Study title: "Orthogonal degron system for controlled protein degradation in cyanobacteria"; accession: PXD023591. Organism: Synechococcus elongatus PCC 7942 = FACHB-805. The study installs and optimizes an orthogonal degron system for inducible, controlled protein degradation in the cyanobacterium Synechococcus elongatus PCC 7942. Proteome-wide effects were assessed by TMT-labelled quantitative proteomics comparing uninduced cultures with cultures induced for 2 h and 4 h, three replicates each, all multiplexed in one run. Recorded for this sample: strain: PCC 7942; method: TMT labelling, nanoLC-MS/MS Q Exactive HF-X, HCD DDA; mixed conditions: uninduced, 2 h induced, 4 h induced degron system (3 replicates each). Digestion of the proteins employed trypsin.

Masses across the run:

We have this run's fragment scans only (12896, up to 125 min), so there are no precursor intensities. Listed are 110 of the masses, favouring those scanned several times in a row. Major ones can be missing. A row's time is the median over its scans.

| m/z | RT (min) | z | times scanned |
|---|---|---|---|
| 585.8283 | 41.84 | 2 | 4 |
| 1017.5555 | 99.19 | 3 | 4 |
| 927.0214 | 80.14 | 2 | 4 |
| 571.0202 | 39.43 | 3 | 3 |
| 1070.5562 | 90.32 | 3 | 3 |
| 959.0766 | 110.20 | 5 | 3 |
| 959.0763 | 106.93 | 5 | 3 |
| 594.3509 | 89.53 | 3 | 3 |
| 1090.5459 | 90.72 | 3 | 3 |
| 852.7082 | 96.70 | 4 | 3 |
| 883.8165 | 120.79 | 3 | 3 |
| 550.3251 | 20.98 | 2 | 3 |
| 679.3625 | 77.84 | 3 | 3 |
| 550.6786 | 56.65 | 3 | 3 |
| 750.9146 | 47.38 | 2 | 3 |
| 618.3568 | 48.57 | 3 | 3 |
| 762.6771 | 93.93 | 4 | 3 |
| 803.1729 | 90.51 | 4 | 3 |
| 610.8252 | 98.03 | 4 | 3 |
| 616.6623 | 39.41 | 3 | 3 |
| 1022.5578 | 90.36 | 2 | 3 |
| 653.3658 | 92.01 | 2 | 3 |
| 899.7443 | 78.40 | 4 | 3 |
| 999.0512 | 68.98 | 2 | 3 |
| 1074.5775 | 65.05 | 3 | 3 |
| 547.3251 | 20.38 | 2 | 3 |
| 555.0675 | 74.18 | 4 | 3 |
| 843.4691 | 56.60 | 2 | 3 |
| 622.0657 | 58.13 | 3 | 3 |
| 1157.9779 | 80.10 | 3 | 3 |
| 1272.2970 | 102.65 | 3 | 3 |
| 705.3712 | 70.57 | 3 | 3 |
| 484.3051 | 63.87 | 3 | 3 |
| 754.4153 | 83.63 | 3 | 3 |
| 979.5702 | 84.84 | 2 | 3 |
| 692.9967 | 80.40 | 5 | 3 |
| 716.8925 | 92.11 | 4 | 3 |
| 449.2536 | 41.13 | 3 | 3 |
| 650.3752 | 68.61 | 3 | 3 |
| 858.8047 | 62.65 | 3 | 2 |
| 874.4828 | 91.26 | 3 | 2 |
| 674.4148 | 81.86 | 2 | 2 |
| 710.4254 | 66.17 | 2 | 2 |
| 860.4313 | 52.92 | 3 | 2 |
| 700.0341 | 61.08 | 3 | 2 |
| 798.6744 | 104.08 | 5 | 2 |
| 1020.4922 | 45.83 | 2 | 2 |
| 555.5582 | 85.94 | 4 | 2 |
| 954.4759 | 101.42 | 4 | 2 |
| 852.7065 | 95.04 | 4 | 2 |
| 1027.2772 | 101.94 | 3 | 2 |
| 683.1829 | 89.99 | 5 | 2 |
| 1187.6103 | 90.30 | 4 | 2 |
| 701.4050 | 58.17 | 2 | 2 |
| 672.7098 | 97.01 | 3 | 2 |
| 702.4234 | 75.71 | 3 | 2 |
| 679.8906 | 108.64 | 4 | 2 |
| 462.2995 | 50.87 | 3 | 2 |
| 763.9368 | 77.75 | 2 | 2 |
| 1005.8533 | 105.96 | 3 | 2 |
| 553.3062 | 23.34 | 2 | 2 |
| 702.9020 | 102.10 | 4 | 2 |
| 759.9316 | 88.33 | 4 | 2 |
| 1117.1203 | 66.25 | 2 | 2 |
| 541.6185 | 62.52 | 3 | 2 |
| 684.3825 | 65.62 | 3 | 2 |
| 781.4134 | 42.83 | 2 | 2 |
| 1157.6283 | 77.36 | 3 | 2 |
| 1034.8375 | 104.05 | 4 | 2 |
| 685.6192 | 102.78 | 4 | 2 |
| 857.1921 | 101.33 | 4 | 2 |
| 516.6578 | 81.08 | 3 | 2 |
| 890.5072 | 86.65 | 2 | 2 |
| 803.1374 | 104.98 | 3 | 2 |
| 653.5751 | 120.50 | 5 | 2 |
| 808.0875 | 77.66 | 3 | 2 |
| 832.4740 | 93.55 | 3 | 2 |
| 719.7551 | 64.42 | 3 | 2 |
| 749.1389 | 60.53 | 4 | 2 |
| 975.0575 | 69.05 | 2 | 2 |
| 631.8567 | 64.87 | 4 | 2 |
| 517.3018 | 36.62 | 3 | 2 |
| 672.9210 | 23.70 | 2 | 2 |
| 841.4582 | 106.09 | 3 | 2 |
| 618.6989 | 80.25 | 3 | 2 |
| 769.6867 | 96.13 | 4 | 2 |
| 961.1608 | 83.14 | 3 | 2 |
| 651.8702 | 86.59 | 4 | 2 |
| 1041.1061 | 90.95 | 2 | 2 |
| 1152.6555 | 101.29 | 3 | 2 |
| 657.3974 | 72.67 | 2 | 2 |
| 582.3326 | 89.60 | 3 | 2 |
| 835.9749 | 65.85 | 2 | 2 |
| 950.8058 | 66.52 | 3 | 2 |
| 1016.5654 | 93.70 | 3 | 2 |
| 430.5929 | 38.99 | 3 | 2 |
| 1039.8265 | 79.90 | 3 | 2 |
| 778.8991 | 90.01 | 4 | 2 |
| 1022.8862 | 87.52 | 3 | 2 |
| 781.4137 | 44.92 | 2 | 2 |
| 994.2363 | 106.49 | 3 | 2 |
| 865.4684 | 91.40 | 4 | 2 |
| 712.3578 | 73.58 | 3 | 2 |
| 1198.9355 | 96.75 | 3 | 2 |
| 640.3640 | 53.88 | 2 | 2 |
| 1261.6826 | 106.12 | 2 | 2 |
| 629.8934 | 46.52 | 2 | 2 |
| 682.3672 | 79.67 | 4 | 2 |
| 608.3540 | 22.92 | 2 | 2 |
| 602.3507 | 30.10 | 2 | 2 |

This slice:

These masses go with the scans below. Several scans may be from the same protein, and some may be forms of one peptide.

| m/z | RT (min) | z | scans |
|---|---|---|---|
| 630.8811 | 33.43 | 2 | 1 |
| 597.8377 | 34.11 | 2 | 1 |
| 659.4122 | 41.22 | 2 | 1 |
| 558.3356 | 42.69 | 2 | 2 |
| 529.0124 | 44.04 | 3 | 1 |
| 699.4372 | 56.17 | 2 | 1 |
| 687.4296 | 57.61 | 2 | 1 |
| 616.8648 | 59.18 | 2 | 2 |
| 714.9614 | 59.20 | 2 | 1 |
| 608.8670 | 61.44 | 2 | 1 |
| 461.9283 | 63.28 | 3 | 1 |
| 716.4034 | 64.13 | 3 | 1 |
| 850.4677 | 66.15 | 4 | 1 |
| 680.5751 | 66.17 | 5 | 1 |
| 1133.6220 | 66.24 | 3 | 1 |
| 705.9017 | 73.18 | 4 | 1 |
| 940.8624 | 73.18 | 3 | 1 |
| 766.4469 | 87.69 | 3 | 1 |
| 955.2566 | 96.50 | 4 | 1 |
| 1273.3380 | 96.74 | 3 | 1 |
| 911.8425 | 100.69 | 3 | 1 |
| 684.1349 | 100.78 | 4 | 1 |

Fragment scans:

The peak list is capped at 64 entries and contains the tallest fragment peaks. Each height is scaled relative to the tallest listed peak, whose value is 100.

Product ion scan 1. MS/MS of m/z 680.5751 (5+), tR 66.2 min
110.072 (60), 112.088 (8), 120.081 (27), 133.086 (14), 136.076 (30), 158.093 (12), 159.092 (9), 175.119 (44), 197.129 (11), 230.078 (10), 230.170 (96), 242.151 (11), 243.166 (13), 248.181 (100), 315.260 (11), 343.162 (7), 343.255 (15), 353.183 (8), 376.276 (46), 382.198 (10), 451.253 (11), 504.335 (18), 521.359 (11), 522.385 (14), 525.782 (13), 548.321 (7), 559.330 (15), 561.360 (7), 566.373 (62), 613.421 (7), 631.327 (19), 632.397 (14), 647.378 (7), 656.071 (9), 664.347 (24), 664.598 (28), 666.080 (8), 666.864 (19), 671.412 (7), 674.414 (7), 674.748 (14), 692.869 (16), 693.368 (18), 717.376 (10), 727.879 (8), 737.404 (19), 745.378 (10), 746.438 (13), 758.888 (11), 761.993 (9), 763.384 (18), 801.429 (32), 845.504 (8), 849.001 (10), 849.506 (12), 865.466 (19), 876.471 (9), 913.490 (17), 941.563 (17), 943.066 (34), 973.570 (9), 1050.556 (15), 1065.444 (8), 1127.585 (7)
Identified fragments: 376.276: y1, 504.335: y2, 632.397: y3, 746.438: y4, 845.504: y5, 973.570: y6, 717.376: b5, 913.490: b7, 1050.556: b8, 525.782: b8++, 631.327: b10++, 737.404: b12++, 801.429: b13++, 865.466: b14++, 343.162: int. IDN, 110.072: immonium H, 230.170: tag ion
Interpretation: [+229.1629]-SQSANPVHPNVLQQIDNIQIQVNQQK[+229.1629]
Assignment confidence: high
Next best: none found
Protein: YlqD protein (Synpcc7942_0919, Q31PS0)

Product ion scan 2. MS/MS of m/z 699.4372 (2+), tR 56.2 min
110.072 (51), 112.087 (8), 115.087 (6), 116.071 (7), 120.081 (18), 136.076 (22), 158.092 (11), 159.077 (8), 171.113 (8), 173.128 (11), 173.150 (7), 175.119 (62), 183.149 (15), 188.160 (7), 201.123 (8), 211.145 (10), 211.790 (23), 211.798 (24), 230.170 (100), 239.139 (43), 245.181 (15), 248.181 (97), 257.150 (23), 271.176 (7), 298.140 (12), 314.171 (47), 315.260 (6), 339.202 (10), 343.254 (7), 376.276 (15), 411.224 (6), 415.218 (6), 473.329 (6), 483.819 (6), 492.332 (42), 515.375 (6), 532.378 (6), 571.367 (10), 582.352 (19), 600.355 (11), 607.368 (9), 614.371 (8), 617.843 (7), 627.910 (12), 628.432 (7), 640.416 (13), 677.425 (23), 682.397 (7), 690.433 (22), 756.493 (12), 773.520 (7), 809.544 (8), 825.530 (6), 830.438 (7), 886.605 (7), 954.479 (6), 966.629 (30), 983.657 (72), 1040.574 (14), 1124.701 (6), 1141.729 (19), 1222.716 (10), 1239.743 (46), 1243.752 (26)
Identified fragments: 175.119: y1, 532.378: y2, 773.520: y4, 886.605: y5, 983.657: y6, 492.332: y6++, 1141.729: y8, 571.367: y8++, 627.910: y9++, 257.150: b2, 314.171: b3, 415.218: b4, 158.092: y1-NH3, 628.432: y3-NH3, 756.493: y4-NH3, 966.629: y6-NH3, 483.819: y6-NH3++, 1124.701: y8-NH3, 239.139: b2-H2O, 116.071: a1, 690.433: prec-H2O++, 339.202: int. PLQ, 809.544: int. PLQLK[+229.1629], 112.087: immonium R-NH3, 230.170: tag ion
Interpretation: [+42.0106]-TLGTPLQLK[+229.1629]R
Assignment confidence: high
Next best: none found
Protein: YlqD protein (Synpcc7942_0919, Q31PS0)

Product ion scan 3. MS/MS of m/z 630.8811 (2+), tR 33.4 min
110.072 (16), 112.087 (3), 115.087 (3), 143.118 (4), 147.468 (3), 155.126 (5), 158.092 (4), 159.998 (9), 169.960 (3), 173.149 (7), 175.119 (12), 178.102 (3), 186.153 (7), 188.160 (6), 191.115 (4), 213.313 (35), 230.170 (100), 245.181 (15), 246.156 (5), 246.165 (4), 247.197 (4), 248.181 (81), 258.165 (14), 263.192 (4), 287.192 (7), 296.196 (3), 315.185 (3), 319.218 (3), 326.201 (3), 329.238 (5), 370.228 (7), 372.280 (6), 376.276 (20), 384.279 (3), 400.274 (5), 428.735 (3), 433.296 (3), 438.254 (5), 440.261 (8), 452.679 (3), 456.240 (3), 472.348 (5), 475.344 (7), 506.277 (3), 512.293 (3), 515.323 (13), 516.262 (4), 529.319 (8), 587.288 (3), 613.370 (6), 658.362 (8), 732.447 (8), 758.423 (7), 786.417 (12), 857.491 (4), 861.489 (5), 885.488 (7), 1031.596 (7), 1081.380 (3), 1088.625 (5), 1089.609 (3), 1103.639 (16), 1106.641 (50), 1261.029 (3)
Identified fragments: 376.276: y1, 475.344: y2, 732.447: y4, 861.489: y5, 287.192: b1, 400.274: b2, 529.319: b3, 658.362: b4, 786.417: b5, 885.488: b6, 372.280: a2, 758.423: a5, 857.491: a6, 230.170: tag ion
Interpretation: [+229.1629]-GLEEQVK[+229.1629]
Assignment confidence: fairly high
Next best: none found
Protein: DNA topoisomerase 1 (topA, P34185)

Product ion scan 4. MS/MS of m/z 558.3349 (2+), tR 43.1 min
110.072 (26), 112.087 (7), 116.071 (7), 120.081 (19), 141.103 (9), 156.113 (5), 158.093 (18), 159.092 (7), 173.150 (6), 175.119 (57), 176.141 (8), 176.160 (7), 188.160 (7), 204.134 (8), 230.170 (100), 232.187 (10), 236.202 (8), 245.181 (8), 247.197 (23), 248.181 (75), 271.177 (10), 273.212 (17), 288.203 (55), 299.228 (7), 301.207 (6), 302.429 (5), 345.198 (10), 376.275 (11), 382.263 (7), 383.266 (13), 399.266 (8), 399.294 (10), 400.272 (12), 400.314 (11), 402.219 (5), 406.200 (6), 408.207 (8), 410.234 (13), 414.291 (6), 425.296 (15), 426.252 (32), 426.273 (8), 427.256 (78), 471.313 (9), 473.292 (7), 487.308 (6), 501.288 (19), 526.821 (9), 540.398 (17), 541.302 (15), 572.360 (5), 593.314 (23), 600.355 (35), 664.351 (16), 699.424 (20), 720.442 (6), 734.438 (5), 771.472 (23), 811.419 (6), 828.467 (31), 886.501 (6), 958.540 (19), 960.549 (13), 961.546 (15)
Identified fragments: 175.119: y1, 288.203: y2, 771.472: y7, 345.198: b1, 402.219: b2, 501.288: b3, 600.355: b4, 699.424: b5, 828.467: b6, 158.093: y1-NH3, 271.177: y2-NH3, 473.292: a3, 572.360: a4, 427.256: int. VVVE, 112.087: immonium R-NH3, 230.170: tag ion
Interpretation: [+229.1629]-DGVVVEIR
Assignment confidence: high
Next best: none found
Protein: YlqD protein (Synpcc7942_0919, Q31PS0)

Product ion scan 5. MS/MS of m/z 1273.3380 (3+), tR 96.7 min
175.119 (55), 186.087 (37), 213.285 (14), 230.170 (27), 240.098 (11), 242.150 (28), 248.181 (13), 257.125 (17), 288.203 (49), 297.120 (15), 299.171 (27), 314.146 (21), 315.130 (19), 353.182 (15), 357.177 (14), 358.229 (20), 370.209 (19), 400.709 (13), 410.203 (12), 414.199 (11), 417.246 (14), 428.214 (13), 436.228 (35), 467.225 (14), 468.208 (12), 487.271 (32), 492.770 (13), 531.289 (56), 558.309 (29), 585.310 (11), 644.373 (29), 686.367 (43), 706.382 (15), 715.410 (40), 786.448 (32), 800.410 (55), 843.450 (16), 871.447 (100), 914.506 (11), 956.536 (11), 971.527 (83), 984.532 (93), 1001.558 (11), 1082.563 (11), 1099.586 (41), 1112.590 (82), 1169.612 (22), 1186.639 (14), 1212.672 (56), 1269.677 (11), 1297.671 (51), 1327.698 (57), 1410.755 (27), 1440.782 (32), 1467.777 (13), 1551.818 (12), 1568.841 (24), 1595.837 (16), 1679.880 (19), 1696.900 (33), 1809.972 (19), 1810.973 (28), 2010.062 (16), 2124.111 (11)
Identified fragments: 175.119: y1, 288.203: y2, 417.246: y3, 531.289: y4, 644.373: y5, 715.410: y6, 786.448: y7, 914.506: y8, 971.527: y9, 1099.586: y10, 1212.672: y11, 1327.698: y12, 1440.782: y13, 1568.841: y14, 1696.900: y15, 1809.972: y16, 2124.111: y19, 358.229: b1, 487.271: b2, 558.309: b3, 686.367: b4, 800.410: b5, 871.447: b6, 984.532: b7, 1112.590: b8, 1169.612: b9, 1297.671: b10, 1410.755: b11, 1467.777: b12, 1595.837: b13, 1082.563: y10-NH3, 1551.818: y14-NH3, 1679.880: y15-NH3, 843.450: a6, 956.536: a7, 1269.677: a10, 186.087: int. NA, 242.150: int. LQ, 257.125: int. QQ, 299.171: int. NAL, 314.146: int. AQN, 315.130: int. DAQ, 357.177: int. QLD, 370.209: int. QIQ, 414.199: int. QVDA, 428.214: int. DAQI, 230.170: tag ion, 1810.973: y16 M+1
Interpretation: [+229.1629]-QEAQNALQGQLGQVDAQIQQLDLQGQAAINEIR
Assignment confidence: high
Next best: none found
Protein: YlqD protein (Synpcc7942_0919, Q31PS0)

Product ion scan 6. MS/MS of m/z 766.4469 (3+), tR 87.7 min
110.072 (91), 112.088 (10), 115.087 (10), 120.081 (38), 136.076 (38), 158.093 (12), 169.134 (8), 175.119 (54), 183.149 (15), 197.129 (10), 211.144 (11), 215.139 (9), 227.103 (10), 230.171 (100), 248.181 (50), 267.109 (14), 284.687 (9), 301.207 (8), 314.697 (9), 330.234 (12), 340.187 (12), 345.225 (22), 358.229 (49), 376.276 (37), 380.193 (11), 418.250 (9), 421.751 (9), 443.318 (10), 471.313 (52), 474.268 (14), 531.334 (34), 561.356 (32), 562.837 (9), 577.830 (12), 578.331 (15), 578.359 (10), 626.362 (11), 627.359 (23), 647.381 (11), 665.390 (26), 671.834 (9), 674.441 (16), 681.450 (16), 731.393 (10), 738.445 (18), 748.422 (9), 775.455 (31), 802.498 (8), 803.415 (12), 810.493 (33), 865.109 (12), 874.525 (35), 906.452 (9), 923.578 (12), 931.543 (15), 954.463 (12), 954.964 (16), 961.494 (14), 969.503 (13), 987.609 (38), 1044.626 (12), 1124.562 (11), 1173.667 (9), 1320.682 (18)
Identified fragments: 376.276: y1, 561.356: y3, 674.441: y4, 802.498: y5, 931.543: y6, 1044.626: y7, 1173.667: y8, 418.250: b2, 531.334: b3, 775.455: b5, 874.525: b6, 987.609: b7, 562.837: b8++, 627.359: b9++, 748.422: b11++, 578.331: y8-H2O++, 380.193: int. LHE, 110.072: immonium H, 120.081: immonium F, 230.171: tag ion
Interpretation: [+229.1629]-STLPFVLHEIEQLGQK[+229.1629]
Assignment confidence: high
Next best: none found
Protein: Glycolate oxidase subunit GlcD (Synpcc7942_0276, Q31RL1)

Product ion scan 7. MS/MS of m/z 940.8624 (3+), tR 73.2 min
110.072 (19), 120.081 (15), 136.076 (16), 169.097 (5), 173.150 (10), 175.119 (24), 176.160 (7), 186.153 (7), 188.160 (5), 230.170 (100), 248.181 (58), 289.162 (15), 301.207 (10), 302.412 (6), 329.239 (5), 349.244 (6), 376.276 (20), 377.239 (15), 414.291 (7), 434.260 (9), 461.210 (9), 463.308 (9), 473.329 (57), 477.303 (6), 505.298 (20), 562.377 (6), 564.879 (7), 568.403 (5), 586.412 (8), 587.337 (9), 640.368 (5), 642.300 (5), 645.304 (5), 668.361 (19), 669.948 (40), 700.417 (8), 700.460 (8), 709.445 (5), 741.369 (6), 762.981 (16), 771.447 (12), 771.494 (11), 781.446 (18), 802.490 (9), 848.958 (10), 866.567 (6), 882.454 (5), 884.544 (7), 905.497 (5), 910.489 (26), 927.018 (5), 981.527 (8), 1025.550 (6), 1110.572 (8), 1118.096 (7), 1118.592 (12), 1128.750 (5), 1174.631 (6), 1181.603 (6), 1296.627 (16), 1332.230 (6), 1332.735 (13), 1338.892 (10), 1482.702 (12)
Identified fragments: 376.276: y1, 473.329: y2, 586.412: y3, 700.460: y4, 771.494: y5, 1128.750: y6, 564.879: y6++, 1338.892: y8, 669.948: y8++, 762.981: y10++, 377.239: b1, 434.260: b2, 505.298: b3, 668.361: b4, 781.446: b5, 910.489: b6, 981.527: b7, 1110.572: b8, 1181.603: b9, 1296.627: b10, 1482.702: b12, 1025.550: b15++, 1118.096: b17++, 1174.631: b18++, 568.403: y3-H2O, 349.244: a1, 477.303: a3, 640.368: a4, 866.567: int. PIK[+229.1629]ANL, 120.081: immonium F, 136.076: immonium Y, 230.170: tag ion, 1118.592: b17++ M+1
Interpretation: [+229.1629]-FGAYLEAEADGEPIK[+229.1629]ANLPK[+229.1629]
Assignment confidence: high
Next best: none found
Protein: DNA topoisomerase 1 (topA, P34185)

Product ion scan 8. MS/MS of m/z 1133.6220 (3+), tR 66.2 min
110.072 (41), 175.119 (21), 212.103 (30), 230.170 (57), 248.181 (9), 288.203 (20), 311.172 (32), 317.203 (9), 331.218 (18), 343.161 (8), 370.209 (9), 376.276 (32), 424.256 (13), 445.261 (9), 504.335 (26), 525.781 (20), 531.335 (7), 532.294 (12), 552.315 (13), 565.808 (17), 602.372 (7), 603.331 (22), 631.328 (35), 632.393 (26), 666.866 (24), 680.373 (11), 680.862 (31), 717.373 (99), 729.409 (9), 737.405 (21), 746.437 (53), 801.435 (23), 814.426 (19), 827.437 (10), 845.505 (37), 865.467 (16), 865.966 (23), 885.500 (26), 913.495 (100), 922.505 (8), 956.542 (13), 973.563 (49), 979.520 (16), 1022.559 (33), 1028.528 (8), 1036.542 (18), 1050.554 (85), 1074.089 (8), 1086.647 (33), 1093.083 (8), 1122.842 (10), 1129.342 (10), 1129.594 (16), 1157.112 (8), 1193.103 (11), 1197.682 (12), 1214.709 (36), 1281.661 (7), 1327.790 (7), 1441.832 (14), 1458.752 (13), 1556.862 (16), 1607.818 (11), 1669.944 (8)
The same neutral mass as scan 1, in a different charge state and at about the same time. Recurring here: scan 1's b13++, b14++, y1, y2, y3, y4, y5 and y6.
Identified fragments: 376.276: y1, 504.335: y2, 632.393: y3, 746.437: y4, 845.505: y5, 973.563: y6, 1086.647: y7, 1214.709: y8, 1327.790: y9, 1441.832: y10, 1556.862: y11, 1669.944: y12, 317.203: b1, 445.261: b2, 532.294: b3, 603.331: b4, 717.373: b5, 814.426: b6, 913.495: b7, 1050.554: b8, 525.781: b8++, 631.328: b10++, 680.862: b11++, 737.405: b12++, 801.435: b13++, 865.467: b14++, 979.520: b16++, 1036.542: b17++, 1093.083: b18++, 1157.112: b19++, 729.409: y4-NH3, 956.542: y6-NH3, 1197.682: y8-NH3, 1129.594: b9-H2O, 885.500: a7, 1022.559: a8, 212.103: int. NP, 311.172: int. NPV, 343.161: int. IDN, 370.209: int. LQQ, 424.256: int. PNVL, 552.315: int. PNVLQ, 680.373: int. PNVLQQ, 110.072: immonium H, 230.170: tag ion, 865.966: b14++ M+1
Interpretation: [+229.1629]-SQSANPVHPNVLQQIDNIQIQVNQQK[+229.1629]
Assignment confidence: high
Next best: none found
Protein: YlqD protein (Synpcc7942_0919, Q31PS0)

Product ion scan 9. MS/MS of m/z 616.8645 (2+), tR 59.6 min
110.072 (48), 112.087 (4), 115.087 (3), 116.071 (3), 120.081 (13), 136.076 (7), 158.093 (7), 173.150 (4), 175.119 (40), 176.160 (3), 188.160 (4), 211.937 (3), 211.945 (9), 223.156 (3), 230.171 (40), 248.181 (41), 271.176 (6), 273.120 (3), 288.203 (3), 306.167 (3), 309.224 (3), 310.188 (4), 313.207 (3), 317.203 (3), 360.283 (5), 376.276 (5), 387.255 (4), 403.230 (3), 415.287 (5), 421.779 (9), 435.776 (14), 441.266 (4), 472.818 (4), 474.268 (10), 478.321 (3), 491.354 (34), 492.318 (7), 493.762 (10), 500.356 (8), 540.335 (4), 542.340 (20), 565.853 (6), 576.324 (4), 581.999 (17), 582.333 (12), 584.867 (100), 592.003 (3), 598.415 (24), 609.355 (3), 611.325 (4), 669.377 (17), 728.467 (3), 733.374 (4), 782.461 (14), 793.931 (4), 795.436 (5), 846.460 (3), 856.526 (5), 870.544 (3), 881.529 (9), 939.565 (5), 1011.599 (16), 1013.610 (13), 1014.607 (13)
Identified fragments: 175.119: y1, 288.203: y2, 500.356: y4, 728.467: y6, 856.526: y7, 733.374: b4, 846.460: b5, 158.093: y1-NH3, 271.176: y2-NH3, 441.266: b2-CH4SO, 540.335: b3-CH4SO, 669.377: b4-CH4SO, 782.461: b5-CH4SO, 881.529: b6-CH4SO, 584.867: prec-CH4SO++, 112.087: immonium R-NH3, 230.171: tag ion
Interpretation: [+229.1629]-M[+15.9949]QVEIVLR
Assignment confidence: fairly high
Next best: none found
Protein: YlqD protein (Synpcc7942_0919, Q31PS0)

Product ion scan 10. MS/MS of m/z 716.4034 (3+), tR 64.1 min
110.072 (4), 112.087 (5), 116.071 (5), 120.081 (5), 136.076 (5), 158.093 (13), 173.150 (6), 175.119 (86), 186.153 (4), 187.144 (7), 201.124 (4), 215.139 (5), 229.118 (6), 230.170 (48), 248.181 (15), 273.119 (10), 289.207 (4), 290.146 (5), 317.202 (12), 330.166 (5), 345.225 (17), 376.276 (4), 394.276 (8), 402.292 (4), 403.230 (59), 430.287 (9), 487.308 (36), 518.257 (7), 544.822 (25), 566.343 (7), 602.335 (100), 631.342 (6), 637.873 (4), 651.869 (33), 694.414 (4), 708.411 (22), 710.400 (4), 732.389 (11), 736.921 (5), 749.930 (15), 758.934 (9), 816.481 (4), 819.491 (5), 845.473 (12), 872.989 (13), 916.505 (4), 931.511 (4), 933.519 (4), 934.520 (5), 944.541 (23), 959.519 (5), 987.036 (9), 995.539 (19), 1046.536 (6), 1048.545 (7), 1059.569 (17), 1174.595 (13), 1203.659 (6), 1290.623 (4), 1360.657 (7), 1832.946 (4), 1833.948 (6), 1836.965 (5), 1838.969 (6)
Identified fragments: 175.119: y1, 290.146: y2, 403.230: y3, 518.257: y4, 631.342: y5, 732.389: y6, 845.473: y7, 944.541: y8, 1059.569: y9, 1174.595: y10, 1360.657: y12, 317.202: b1, 430.287: b2, 394.276: b3++, 487.308: b5++, 544.822: b6++, 1203.659: b7, 602.335: b7++, 651.869: b8++, 708.411: b9++, 758.934: b10++, 872.989: b12++, 158.093: y1-NH3, 273.119: y2-NH3, 749.930: b10-H2O++, 289.207: a1, 402.292: a2, 710.400: prec-H2O+++, 187.144: int. LT-CO, 201.124: int. ID-CO, 215.139: int. LT, 229.118: int. ID, 330.166: int. TID, 112.087: immonium R-NH3, 230.170: tag ion
Interpretation: [+229.1629]-SLK[+229.1629]ADDDVLTIDLDR
Assignment confidence: high
Next best: none found
Protein: DNA topoisomerase 1 (topA, P34185)

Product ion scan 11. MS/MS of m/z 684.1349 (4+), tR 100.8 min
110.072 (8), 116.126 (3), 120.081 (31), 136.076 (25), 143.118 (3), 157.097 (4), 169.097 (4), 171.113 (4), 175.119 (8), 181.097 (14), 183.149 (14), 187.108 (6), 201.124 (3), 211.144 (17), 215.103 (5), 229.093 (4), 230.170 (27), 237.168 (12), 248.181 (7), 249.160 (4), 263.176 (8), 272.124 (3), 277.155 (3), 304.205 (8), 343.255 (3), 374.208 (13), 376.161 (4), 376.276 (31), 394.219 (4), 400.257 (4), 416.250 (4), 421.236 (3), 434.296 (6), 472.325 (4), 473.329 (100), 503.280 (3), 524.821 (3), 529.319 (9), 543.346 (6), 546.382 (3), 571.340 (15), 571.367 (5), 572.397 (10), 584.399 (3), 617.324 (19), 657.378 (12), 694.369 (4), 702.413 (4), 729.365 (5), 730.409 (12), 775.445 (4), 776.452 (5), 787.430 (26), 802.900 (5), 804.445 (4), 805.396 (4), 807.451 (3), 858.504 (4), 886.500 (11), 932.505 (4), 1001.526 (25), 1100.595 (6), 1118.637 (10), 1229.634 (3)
Identified fragments: 376.276: y1, 473.329: y2, 237.168: y2++, 572.397: y3, 416.250: b1, 503.280: b2, 617.324: b3, 730.409: b4, 787.430: b5, 886.500: b6, 1001.526: b7, 1100.595: b8, 1229.634: b9, 702.413: a4, 858.504: a6, 143.118: int. LG-CO, 157.097: int. GV, 169.097: int. AP, 171.113: int. LG, 183.149: int. PL-CO, 187.108: int. VD-CO, 211.144: int. PL, 215.103: int. VD, 229.093: int. NN, 249.160: int. LY-CO, 272.124: int. GVD, 277.155: int. LY, 374.208: int. PLY, 376.161: int. NNF, 120.081: immonium F, 136.076: immonium Y, 230.170: tag ion
Interpretation: [+229.1629]-WSNLGVDVENNFAPLYIVPK[+229.1629]
Assignment confidence: high
Next best: none found
Protein: DNA topoisomerase 1 (topA, P34185)

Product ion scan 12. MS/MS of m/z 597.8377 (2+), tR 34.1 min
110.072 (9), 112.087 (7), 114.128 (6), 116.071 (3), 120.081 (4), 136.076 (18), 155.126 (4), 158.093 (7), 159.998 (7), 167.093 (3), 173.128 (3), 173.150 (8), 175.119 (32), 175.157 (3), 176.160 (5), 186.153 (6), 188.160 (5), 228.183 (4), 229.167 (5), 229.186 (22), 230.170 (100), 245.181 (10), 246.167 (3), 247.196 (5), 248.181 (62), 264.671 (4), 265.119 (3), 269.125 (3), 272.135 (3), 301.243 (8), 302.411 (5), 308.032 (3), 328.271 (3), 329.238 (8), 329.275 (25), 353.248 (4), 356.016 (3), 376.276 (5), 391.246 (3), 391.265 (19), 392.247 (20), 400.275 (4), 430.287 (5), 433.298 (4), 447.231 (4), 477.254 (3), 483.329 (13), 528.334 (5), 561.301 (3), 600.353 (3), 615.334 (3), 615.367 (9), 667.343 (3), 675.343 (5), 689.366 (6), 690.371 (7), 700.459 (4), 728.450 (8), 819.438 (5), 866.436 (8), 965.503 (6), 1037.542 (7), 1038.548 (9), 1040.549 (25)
Identified fragments: 175.119: y1, 667.343: y5, 866.436: y7, 329.238: b1, 400.275: b2, 528.334: b3, 615.367: b4, 728.450: b5, 158.093: y1-NH3, 301.243: a1, 700.459: a5, 112.087: immonium R-NH3, 136.076: immonium Y, 230.170: tag ion
Interpretation: [+229.1629]-VAQSLYER
Assignment confidence: high
Next best: none found
Protein: DNA topoisomerase 1 (topA, P34185)

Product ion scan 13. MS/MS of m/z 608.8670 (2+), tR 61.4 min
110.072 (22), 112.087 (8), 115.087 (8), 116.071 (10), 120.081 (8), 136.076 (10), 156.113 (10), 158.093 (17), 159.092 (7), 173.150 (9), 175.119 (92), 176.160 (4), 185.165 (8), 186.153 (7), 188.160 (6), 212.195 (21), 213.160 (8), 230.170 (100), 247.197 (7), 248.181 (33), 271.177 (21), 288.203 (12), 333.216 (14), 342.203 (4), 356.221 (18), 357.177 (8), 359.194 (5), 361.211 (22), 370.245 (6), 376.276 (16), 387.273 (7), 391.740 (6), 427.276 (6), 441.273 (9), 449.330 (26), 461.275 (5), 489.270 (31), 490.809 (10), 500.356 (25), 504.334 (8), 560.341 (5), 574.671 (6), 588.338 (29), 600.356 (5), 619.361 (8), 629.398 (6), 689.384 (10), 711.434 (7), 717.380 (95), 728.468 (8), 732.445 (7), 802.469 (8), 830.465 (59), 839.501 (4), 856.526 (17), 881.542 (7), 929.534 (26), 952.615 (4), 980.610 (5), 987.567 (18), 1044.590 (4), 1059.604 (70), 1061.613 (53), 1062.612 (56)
Compared with scan 9, this peptide measures about 16.00 Da lighter. Recurring here: that scan's y1, y2, y4, y6 and y7. Shifted by that mass: scan 9's b4 to 717.380, b5 to 830.465.
Identified fragments: 175.119: y1, 288.203: y2, 387.273: y3, 500.356: y4, 629.398: y5, 728.468: y6, 856.526: y7, 361.211: b1, 489.270: b2, 588.338: b3, 717.380: b4, 830.465: b5, 929.534: b6, 158.093: y1-NH3, 271.177: y2-NH3, 370.245: y3-NH3, 711.434: y6-NH3, 356.221: y6-NH3++, 839.501: y7-NH3, 333.216: a1, 461.275: a2, 560.341: a3, 689.384: a4, 802.469: a5, 600.356: prec-NH3++, 185.165: int. IV-CO, 213.160: int. IV, 342.203: int. VEI, 357.177: int. QVE, 441.273: int. VEIV, 112.087: immonium R-NH3, 230.170: tag ion
Interpretation: [+229.1629]-MQVEIVLR
Assignment confidence: high
Next best: none found
Protein: YlqD protein (Synpcc7942_0919, Q31PS0)

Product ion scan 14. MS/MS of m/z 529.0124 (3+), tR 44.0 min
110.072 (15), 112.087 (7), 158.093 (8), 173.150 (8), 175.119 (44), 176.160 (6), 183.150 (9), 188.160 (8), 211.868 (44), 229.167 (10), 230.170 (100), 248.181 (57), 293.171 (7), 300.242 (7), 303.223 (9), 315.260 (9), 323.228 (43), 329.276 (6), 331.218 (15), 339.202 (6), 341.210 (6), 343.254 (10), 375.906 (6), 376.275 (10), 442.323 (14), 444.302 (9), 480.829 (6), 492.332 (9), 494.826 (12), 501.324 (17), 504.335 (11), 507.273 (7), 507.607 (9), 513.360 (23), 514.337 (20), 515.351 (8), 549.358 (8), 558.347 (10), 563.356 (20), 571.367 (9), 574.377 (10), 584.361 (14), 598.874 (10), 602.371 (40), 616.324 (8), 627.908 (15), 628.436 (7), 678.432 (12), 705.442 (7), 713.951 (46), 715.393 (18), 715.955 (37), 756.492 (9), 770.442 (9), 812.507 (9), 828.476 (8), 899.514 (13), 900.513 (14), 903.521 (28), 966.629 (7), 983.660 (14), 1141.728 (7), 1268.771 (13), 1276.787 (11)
Against scan 2, this peptide measures about 187.16 Da heavier. The peaks in common include that scan's y1, y6, y6++, y8, y8++ and y9++. Shifted by that mass: that scan's b2 to 444.302, b3 to 501.324, b4 to 602.371.
Identified fragments: 175.119: y1, 983.660: y6, 492.332: y6++, 1141.728: y8, 571.367: y8++, 627.908: y9++, 331.218: b1, 444.302: b2, 501.324: b3, 602.371: b4, 812.507: b6, 158.093: y1-NH3, 515.351: y2-NH3, 628.436: y3-NH3, 756.492: y4-NH3, 966.629: y6-NH3, 584.361: b4-H2O, 303.223: a1, 574.377: a4, 339.202: int. PLQ, 112.087: immonium R-NH3, 230.170: tag ion
Interpretation: [+229.1629]-TLGTPLQLK[+229.1629]R
Assignment confidence: high
Next best: none found
Protein: YlqD protein (Synpcc7942_0919, Q31PS0)
Likely co-fragmented peptide: [+229.1629]-IVAPC[+57.0215]LR (2+, m/z 529.32): 442.323: b2, 513.360: b3, 616.324: y5, 715.393: y6, 770.442: b5

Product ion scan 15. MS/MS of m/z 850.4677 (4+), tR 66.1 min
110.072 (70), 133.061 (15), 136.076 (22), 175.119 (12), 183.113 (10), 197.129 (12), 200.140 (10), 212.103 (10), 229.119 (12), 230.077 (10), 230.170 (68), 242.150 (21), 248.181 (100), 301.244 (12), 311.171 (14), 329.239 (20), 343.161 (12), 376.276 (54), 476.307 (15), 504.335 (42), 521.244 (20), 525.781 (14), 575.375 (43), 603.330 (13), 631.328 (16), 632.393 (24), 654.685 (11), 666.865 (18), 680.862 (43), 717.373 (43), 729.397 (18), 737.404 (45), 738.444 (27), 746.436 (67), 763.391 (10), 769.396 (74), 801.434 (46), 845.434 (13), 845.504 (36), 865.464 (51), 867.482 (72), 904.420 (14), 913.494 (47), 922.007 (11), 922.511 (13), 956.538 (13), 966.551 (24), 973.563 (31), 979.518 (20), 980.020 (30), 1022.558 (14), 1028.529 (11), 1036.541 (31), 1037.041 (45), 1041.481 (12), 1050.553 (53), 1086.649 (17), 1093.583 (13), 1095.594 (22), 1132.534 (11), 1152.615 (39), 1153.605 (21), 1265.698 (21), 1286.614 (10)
The same neutral mass as scan 8, at another charge and at about the same time. Shared peaks include scan 8's b17++, y1, y2, y3, y4, y5, y6 and y7.
Identified fragments: 376.276: y1, 504.335: y2, 632.393: y3, 746.436: y4, 845.504: y5, 973.563: y6, 1086.649: y7, 603.330: b4, 717.373: b5, 913.494: b7, 1050.553: b8, 525.781: b8++, 631.328: b10++, 680.862: b11++, 737.404: b12++, 801.434: b13++, 865.464: b14++, 922.007: b15++, 979.518: b16++, 1036.541: b17++, 1022.558: a8, 197.129: int. PV, 212.103: int. NP, 229.119: int. ID, 230.077: int. DN, 242.150: int. LQ, 311.171: int. NPV, 343.161: int. IDN, 110.072: immonium H, 230.170: tag ion, 922.511: b15++ M+1, 980.020: b16++ M+1, 1037.041: b17++ M+1
Interpretation: [+229.1629]-SQSANPVHPNVLQQIDNIQIQVNQQK[+229.1629]
Assignment confidence: high
Next best: none found
Protein: YlqD protein (Synpcc7942_0919, Q31PS0)

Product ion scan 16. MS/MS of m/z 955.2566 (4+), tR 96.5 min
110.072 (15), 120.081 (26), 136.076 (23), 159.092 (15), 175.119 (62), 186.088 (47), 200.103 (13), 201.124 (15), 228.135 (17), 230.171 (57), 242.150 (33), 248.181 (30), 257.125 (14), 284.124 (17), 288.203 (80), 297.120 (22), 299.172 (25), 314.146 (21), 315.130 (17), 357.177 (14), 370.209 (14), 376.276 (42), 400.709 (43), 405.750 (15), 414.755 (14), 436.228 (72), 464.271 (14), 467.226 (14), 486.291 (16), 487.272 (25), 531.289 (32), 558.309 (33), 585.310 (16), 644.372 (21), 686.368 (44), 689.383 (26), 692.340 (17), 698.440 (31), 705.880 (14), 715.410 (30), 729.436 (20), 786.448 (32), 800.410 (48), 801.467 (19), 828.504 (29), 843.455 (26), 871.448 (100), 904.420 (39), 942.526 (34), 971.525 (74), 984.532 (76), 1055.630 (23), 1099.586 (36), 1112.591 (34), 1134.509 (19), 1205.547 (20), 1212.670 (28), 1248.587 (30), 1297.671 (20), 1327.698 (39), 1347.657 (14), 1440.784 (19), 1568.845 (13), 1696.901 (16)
Same neutral mass as scan 5, in a different charge state and at about the same time. The peaks in common include that scan's y7, y9, y10, y11, y12, y13, y14 and y15.
Identified fragments: 175.119: y1, 288.203: y2, 531.289: y4, 644.372: y5, 715.410: y6, 786.448: y7, 971.525: y9, 1099.586: y10, 1212.670: y11, 1327.698: y12, 1440.784: y13, 1568.845: y14, 1696.901: y15, 487.272: b2, 558.309: b3, 686.368: b4, 800.410: b5, 871.448: b6, 984.532: b7, 1112.591: b8, 1297.671: b10, 843.455: a6, 186.088: int. NA, 200.103: int. AQ, 228.135: int. QV, 242.150: int. LQ, 257.125: int. QQ, 299.172: int. NAL, 314.146: int. AQN, 315.130: int. DAQ, 357.177: int. QLD, 370.209: int. QIQ, 230.171: tag ion
Interpretation: [+229.1629]-QEAQNALQGQLGQVDAQIQQLDLQGQAAINEIR
Assignment confidence: high
Next best: none found
Protein: YlqD protein (Synpcc7942_0919, Q31PS0)

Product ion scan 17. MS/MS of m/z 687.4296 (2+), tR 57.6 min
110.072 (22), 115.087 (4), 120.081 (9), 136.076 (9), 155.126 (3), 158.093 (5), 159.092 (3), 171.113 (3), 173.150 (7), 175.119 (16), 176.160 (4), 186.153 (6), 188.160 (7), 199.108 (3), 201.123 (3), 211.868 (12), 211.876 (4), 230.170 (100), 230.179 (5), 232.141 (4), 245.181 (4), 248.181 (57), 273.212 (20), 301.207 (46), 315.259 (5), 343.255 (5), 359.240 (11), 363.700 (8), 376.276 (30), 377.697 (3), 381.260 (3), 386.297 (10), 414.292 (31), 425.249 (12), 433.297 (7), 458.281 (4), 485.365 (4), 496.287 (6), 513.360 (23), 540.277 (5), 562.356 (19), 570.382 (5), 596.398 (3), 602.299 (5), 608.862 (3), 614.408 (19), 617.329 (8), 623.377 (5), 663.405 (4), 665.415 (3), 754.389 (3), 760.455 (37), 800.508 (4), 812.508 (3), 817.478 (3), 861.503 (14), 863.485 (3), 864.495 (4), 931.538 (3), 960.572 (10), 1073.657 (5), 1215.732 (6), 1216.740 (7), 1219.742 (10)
Identified fragments: 376.276: y1, 562.356: y2, 663.405: y3, 760.455: y4, 861.503: y5, 960.572: y6, 1073.657: y7, 301.207: b1, 414.292: b2, 513.360: b3, 614.408: b4, 812.508: b6, 596.398: b4-H2O, 273.212: a1, 386.297: a2, 485.365: a3, 159.092: immonium W, 230.170: tag ion
Interpretation: [+229.1629]-AIVTPTWK[+229.1629]
Assignment confidence: high
Next best: none found
Protein: YlqD protein (Synpcc7942_0919, Q31PS0)

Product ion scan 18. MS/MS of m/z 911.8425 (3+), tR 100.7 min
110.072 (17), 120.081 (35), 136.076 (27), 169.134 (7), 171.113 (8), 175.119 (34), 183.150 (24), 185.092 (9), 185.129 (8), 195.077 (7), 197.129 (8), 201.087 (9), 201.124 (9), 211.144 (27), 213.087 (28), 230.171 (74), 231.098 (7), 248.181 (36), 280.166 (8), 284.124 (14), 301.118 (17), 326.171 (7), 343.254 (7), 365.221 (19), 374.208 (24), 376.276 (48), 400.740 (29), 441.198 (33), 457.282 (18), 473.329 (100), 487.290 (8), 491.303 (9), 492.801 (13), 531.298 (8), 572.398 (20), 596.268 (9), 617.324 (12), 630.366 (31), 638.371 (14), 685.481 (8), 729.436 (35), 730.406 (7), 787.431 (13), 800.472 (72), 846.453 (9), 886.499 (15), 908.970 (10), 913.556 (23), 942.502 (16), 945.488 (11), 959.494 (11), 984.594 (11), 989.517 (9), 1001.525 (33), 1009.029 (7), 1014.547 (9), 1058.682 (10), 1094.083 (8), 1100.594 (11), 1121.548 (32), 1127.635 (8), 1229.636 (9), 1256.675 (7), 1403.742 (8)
Same neutral mass as scan 11, at another charge and at about the same time. Recurring here: scan 11's b5, b6, b7, b8, b9, y1, y2 and y3.
Identified fragments: 376.276: y1, 473.329: y2, 572.398: y3, 685.481: y4, 1058.682: y7, 617.324: b3, 730.406: b4, 787.431: b5, 886.499: b6, 1001.525: b7, 1100.594: b8, 1229.636: b9, 374.208: int. PLY, 487.290: int. PLYI, 120.081: immonium F, 136.076: immonium Y, 230.171: tag ion
Interpretation: [+229.1629]-WSNLGVDVENNFAPLYIVPK[+229.1629]
Assignment confidence: high
Next best: none found
Protein: DNA topoisomerase 1 (topA, P34185)
Likely co-fragmented peptide: [+229.1629]-AETVVALAETEIGLVTGENLFEINAHC[+57.0215]K[+229.1629]R (4+, m/z 911.50): 175.119: y1, 531.298: b3, 630.366: b4, 729.436: b5, 800.472: b6, 913.556: b7, 984.594: b8, 1014.547: y6, 1127.635: y7, 1256.675: y8, 1403.742: y9

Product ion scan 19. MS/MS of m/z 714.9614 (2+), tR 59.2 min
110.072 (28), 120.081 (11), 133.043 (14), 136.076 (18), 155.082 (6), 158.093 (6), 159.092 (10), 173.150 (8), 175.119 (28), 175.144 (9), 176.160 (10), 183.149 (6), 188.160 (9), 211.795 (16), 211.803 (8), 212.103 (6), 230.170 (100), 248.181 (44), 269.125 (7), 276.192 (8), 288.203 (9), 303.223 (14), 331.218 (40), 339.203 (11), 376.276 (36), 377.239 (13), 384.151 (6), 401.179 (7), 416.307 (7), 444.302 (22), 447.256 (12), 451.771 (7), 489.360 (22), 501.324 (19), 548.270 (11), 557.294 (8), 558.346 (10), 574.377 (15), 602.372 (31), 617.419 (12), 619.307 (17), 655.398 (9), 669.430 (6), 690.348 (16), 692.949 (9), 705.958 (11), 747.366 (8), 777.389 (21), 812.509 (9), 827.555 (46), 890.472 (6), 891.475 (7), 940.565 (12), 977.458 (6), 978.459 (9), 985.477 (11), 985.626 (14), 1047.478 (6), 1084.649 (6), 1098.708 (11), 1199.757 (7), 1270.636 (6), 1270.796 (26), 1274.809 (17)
Compared with scan 14, the neutral mass is about 156.11 Da lighter. Recurring here: that scan's b1, b2, b3, b4 and b6. Moved by the same mass: scan 14's y6 to 827.555 (y5 here), y8 to 985.626 (y7 here).
Identified fragments: 376.276: y1, 489.360: y2, 617.419: y3, 827.555: y5, 985.626: y7, 1098.708: y8, 331.218: b1, 444.302: b2, 501.324: b3, 602.372: b4, 812.509: b6, 940.565: b7, 303.223: a1, 416.307: a2, 574.377: a4, 705.958: prec-H2O++, 339.203: int. PLQ, 230.170: tag ion
Interpretation: [+229.1629]-TLGTPLQLK[+229.1629]
Assignment confidence: high
Next best: none found
Protein: YlqD protein (Synpcc7942_0919, Q31PS0)

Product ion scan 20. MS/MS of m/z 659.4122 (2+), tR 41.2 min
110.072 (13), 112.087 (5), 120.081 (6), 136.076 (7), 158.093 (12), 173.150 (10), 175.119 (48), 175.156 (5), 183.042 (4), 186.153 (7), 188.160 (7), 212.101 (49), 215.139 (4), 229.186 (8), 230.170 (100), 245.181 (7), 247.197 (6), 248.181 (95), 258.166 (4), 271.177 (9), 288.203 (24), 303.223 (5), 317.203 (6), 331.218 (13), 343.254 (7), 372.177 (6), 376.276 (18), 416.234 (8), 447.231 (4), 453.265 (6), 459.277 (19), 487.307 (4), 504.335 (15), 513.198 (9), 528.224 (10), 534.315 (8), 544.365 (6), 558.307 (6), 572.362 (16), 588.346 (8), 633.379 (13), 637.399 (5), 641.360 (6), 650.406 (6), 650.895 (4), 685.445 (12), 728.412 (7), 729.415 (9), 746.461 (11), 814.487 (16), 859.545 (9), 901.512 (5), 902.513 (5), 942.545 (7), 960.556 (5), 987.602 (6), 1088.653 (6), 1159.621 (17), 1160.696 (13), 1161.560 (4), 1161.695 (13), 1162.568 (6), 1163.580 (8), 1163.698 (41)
Identified fragments: 376.276: y1, 504.335: y2, 633.379: y3, 746.461: y4, 859.545: y5, 987.602: y6, 331.218: b1, 459.277: b2, 572.362: b3, 685.445: b4, 814.487: b5, 942.545: b6, 487.307: y2-NH3, 303.223: a1, 544.365: a3, 650.406: prec-H2O++, 650.895: prec-NH3++, 230.170: tag ion
Interpretation: [+229.1629]-TQLLEQK[+229.1629]
Assignment confidence: high
Next best: none found
Protein: YlqD protein (Synpcc7942_0919, Q31PS0)

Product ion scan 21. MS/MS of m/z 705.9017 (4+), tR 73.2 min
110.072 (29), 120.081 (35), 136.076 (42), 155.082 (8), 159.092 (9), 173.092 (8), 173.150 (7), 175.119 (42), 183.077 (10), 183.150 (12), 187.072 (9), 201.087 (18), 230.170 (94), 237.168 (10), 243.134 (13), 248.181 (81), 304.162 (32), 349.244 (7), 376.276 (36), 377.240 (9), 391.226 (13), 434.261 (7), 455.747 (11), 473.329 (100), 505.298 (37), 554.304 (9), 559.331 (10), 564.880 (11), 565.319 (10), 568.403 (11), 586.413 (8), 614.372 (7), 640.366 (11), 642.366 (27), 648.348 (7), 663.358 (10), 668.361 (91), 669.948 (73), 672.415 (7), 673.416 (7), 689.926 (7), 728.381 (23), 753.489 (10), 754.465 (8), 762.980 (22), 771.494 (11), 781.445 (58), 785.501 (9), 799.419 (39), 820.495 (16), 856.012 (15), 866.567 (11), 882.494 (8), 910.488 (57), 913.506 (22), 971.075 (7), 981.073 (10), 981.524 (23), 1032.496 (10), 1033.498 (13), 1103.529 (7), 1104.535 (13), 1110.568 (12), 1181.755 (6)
The same neutral mass as scan 7, at another charge and at about the same time. The peaks in common include scan 7's b8, y1, y2, y3, y5, y6++, y8++ and y10++.
Identified fragments: 376.276: y1, 473.329: y2, 237.168: y2++, 586.413: y3, 771.494: y5, 564.880: y6++, 669.948: y8++, 762.980: y10++, 820.495: y11++, 856.012: y12++, 377.240: b1, 434.261: b2, 505.298: b3, 668.361: b4, 781.445: b5, 910.488: b6, 981.524: b7, 1110.568: b8, 568.403: y3-H2O, 754.465: y5-NH3, 349.244: a1, 640.366: a4, 882.494: a6, 173.092: int. EA-CO, 183.077: int. EA-H2O, 187.072: int. AD, 201.087: int. EA, 243.134: int. LE, 866.567: int. PIK[+229.1629]ANL, 120.081: immonium F, 136.076: immonium Y, 230.170: tag ion
Interpretation: [+229.1629]-FGAYLEAEADGEPIK[+229.1629]ANLPK[+229.1629]
Assignment confidence: high
Next best: none found
Protein: DNA topoisomerase 1 (topA, P34185)
Likely co-fragmented peptide: [+229.1629]-YATYALVAGNTEVLDER (3+, m/z 705.37): 175.119: y1, 304.162: y2, 565.319: b3, 728.381: b4, 799.419: b5, 1032.496: y9, 1103.529: y10

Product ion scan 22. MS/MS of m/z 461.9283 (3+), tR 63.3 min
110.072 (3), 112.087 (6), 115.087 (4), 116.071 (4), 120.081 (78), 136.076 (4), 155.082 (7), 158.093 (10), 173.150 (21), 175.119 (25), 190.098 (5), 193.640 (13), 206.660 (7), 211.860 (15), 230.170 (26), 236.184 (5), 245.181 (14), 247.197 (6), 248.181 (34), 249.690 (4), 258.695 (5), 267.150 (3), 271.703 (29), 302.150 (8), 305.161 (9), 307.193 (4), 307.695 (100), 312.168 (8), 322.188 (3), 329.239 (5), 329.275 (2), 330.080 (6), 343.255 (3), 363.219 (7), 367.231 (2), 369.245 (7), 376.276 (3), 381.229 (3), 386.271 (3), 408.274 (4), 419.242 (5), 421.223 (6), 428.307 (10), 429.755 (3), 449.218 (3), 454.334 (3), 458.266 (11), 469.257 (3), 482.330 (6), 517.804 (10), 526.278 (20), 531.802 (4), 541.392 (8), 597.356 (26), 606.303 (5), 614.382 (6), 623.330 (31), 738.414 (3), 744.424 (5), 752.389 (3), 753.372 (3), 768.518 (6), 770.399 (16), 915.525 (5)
Identified fragments: 175.119: y1, 322.188: y2, 469.257: y3, 526.278: y4, 623.330: y5, 312.168: y5++, 770.399: y6, 386.271: b1, 193.640: b1++, 614.382: b3, 307.695: b3++, 381.229: b4++, 429.755: b5++, 915.525: b6, 458.266: b6++, 531.802: b7++, 158.093: y1-NH3, 305.161: y2-NH3, 606.303: y5-NH3, 753.372: y6-NH3, 482.330: b2-NH3, 597.356: b3-NH3, 744.424: b4-NH3, 155.082: int. PG, 302.150: int. FPG, 449.218: int. FPGF, 112.087: immonium R-NH3, 120.081: immonium F, 230.170: tag ion
Interpretation: [+229.1629]-RIDFPGFFR
Assignment confidence: high
Next best: none found
Protein: DNA topoisomerase 1 (topA, P34185)

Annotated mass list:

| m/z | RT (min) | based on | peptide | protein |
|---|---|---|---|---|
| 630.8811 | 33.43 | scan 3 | [+229.1629]-GLEEQVK[+229.1629] | topA |
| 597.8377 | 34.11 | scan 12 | [+229.1629]-VAQSLYER | topA |
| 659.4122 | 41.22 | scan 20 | [+229.1629]-TQLLEQK[+229.1629] | YlqD protein (Q31PS0) |
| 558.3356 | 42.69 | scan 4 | [+229.1629]-DGVVVEIR | YlqD protein (Q31PS0) |
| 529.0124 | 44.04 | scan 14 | [+229.1629]-TLGTPLQLK[+229.1629]R | YlqD protein (Q31PS0) |
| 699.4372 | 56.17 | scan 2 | [+42.0106]-TLGTPLQLK[+229.1629]R | YlqD protein (Q31PS0) |
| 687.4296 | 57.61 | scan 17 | [+229.1629]-AIVTPTWK[+229.1629] | YlqD protein (Q31PS0) |
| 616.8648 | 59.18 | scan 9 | [+229.1629]-M[+15.9949]QVEIVLR | YlqD protein (Q31PS0) |
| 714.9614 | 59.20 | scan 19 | [+229.1629]-TLGTPLQLK[+229.1629] | YlqD protein (Q31PS0) |
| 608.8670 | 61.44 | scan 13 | [+229.1629]-MQVEIVLR | YlqD protein (Q31PS0) |
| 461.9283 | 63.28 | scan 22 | [+229.1629]-RIDFPGFFR | topA |
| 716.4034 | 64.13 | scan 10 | [+229.1629]-SLK[+229.1629]ADDDVLTIDLDR | topA |
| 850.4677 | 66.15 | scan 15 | [+229.1629]-SQSANPVHPNVLQQIDNIQIQVNQQK[+229.1629] | YlqD protein (Q31PS0) |
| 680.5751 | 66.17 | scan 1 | [+229.1629]-SQSANPVHPNVLQQIDNIQIQVNQQK[+229.1629] | YlqD protein (Q31PS0) |
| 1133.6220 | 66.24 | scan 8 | [+229.1629]-SQSANPVHPNVLQQIDNIQIQVNQQK[+229.1629] | YlqD protein (Q31PS0) |
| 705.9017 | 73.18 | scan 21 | [+229.1629]-FGAYLEAEADGEPIK[+229.1629]ANLPK[+229.1629] | topA |
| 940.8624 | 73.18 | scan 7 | [+229.1629]-FGAYLEAEADGEPIK[+229.1629]ANLPK[+229.1629] | topA |
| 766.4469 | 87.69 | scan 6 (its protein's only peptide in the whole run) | [+229.1629]-STLPFVLHEIEQLGQK[+229.1629] | Glycolate oxidase subunit GlcD (Q31RL1) (rests on one peptide) |
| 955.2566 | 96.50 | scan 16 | [+229.1629]-QEAQNALQGQLGQVDAQIQQLDLQGQAAINEIR | YlqD protein (Q31PS0) |
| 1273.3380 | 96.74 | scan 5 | [+229.1629]-QEAQNALQGQLGQVDAQIQQLDLQGQAAINEIR | YlqD protein (Q31PS0) |
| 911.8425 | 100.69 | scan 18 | [+229.1629]-WSNLGVDVENNFAPLYIVPK[+229.1629] | topA |
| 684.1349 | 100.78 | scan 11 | [+229.1629]-WSNLGVDVENNFAPLYIVPK[+229.1629] | topA |

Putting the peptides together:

- Scans 1, 2, 4, 5, 8, 9, 13, 14, 15, 16, 17, 19 and 20: 8 peptides of YlqD protein (Synpcc7942_0919, Q31PS0). These scans cover residues 2-11, 17-90 and 130-145 of its 148 residues.
- Scans 3, 7, 10, 11, 12, 18, 21 and 22: 6 peptides of DNA topoisomerase 1 (topA, P34185). These scans cover residues 52-71, 308-315, 430-438, 581-587, 615-634 and 756-770 of its 883 residues.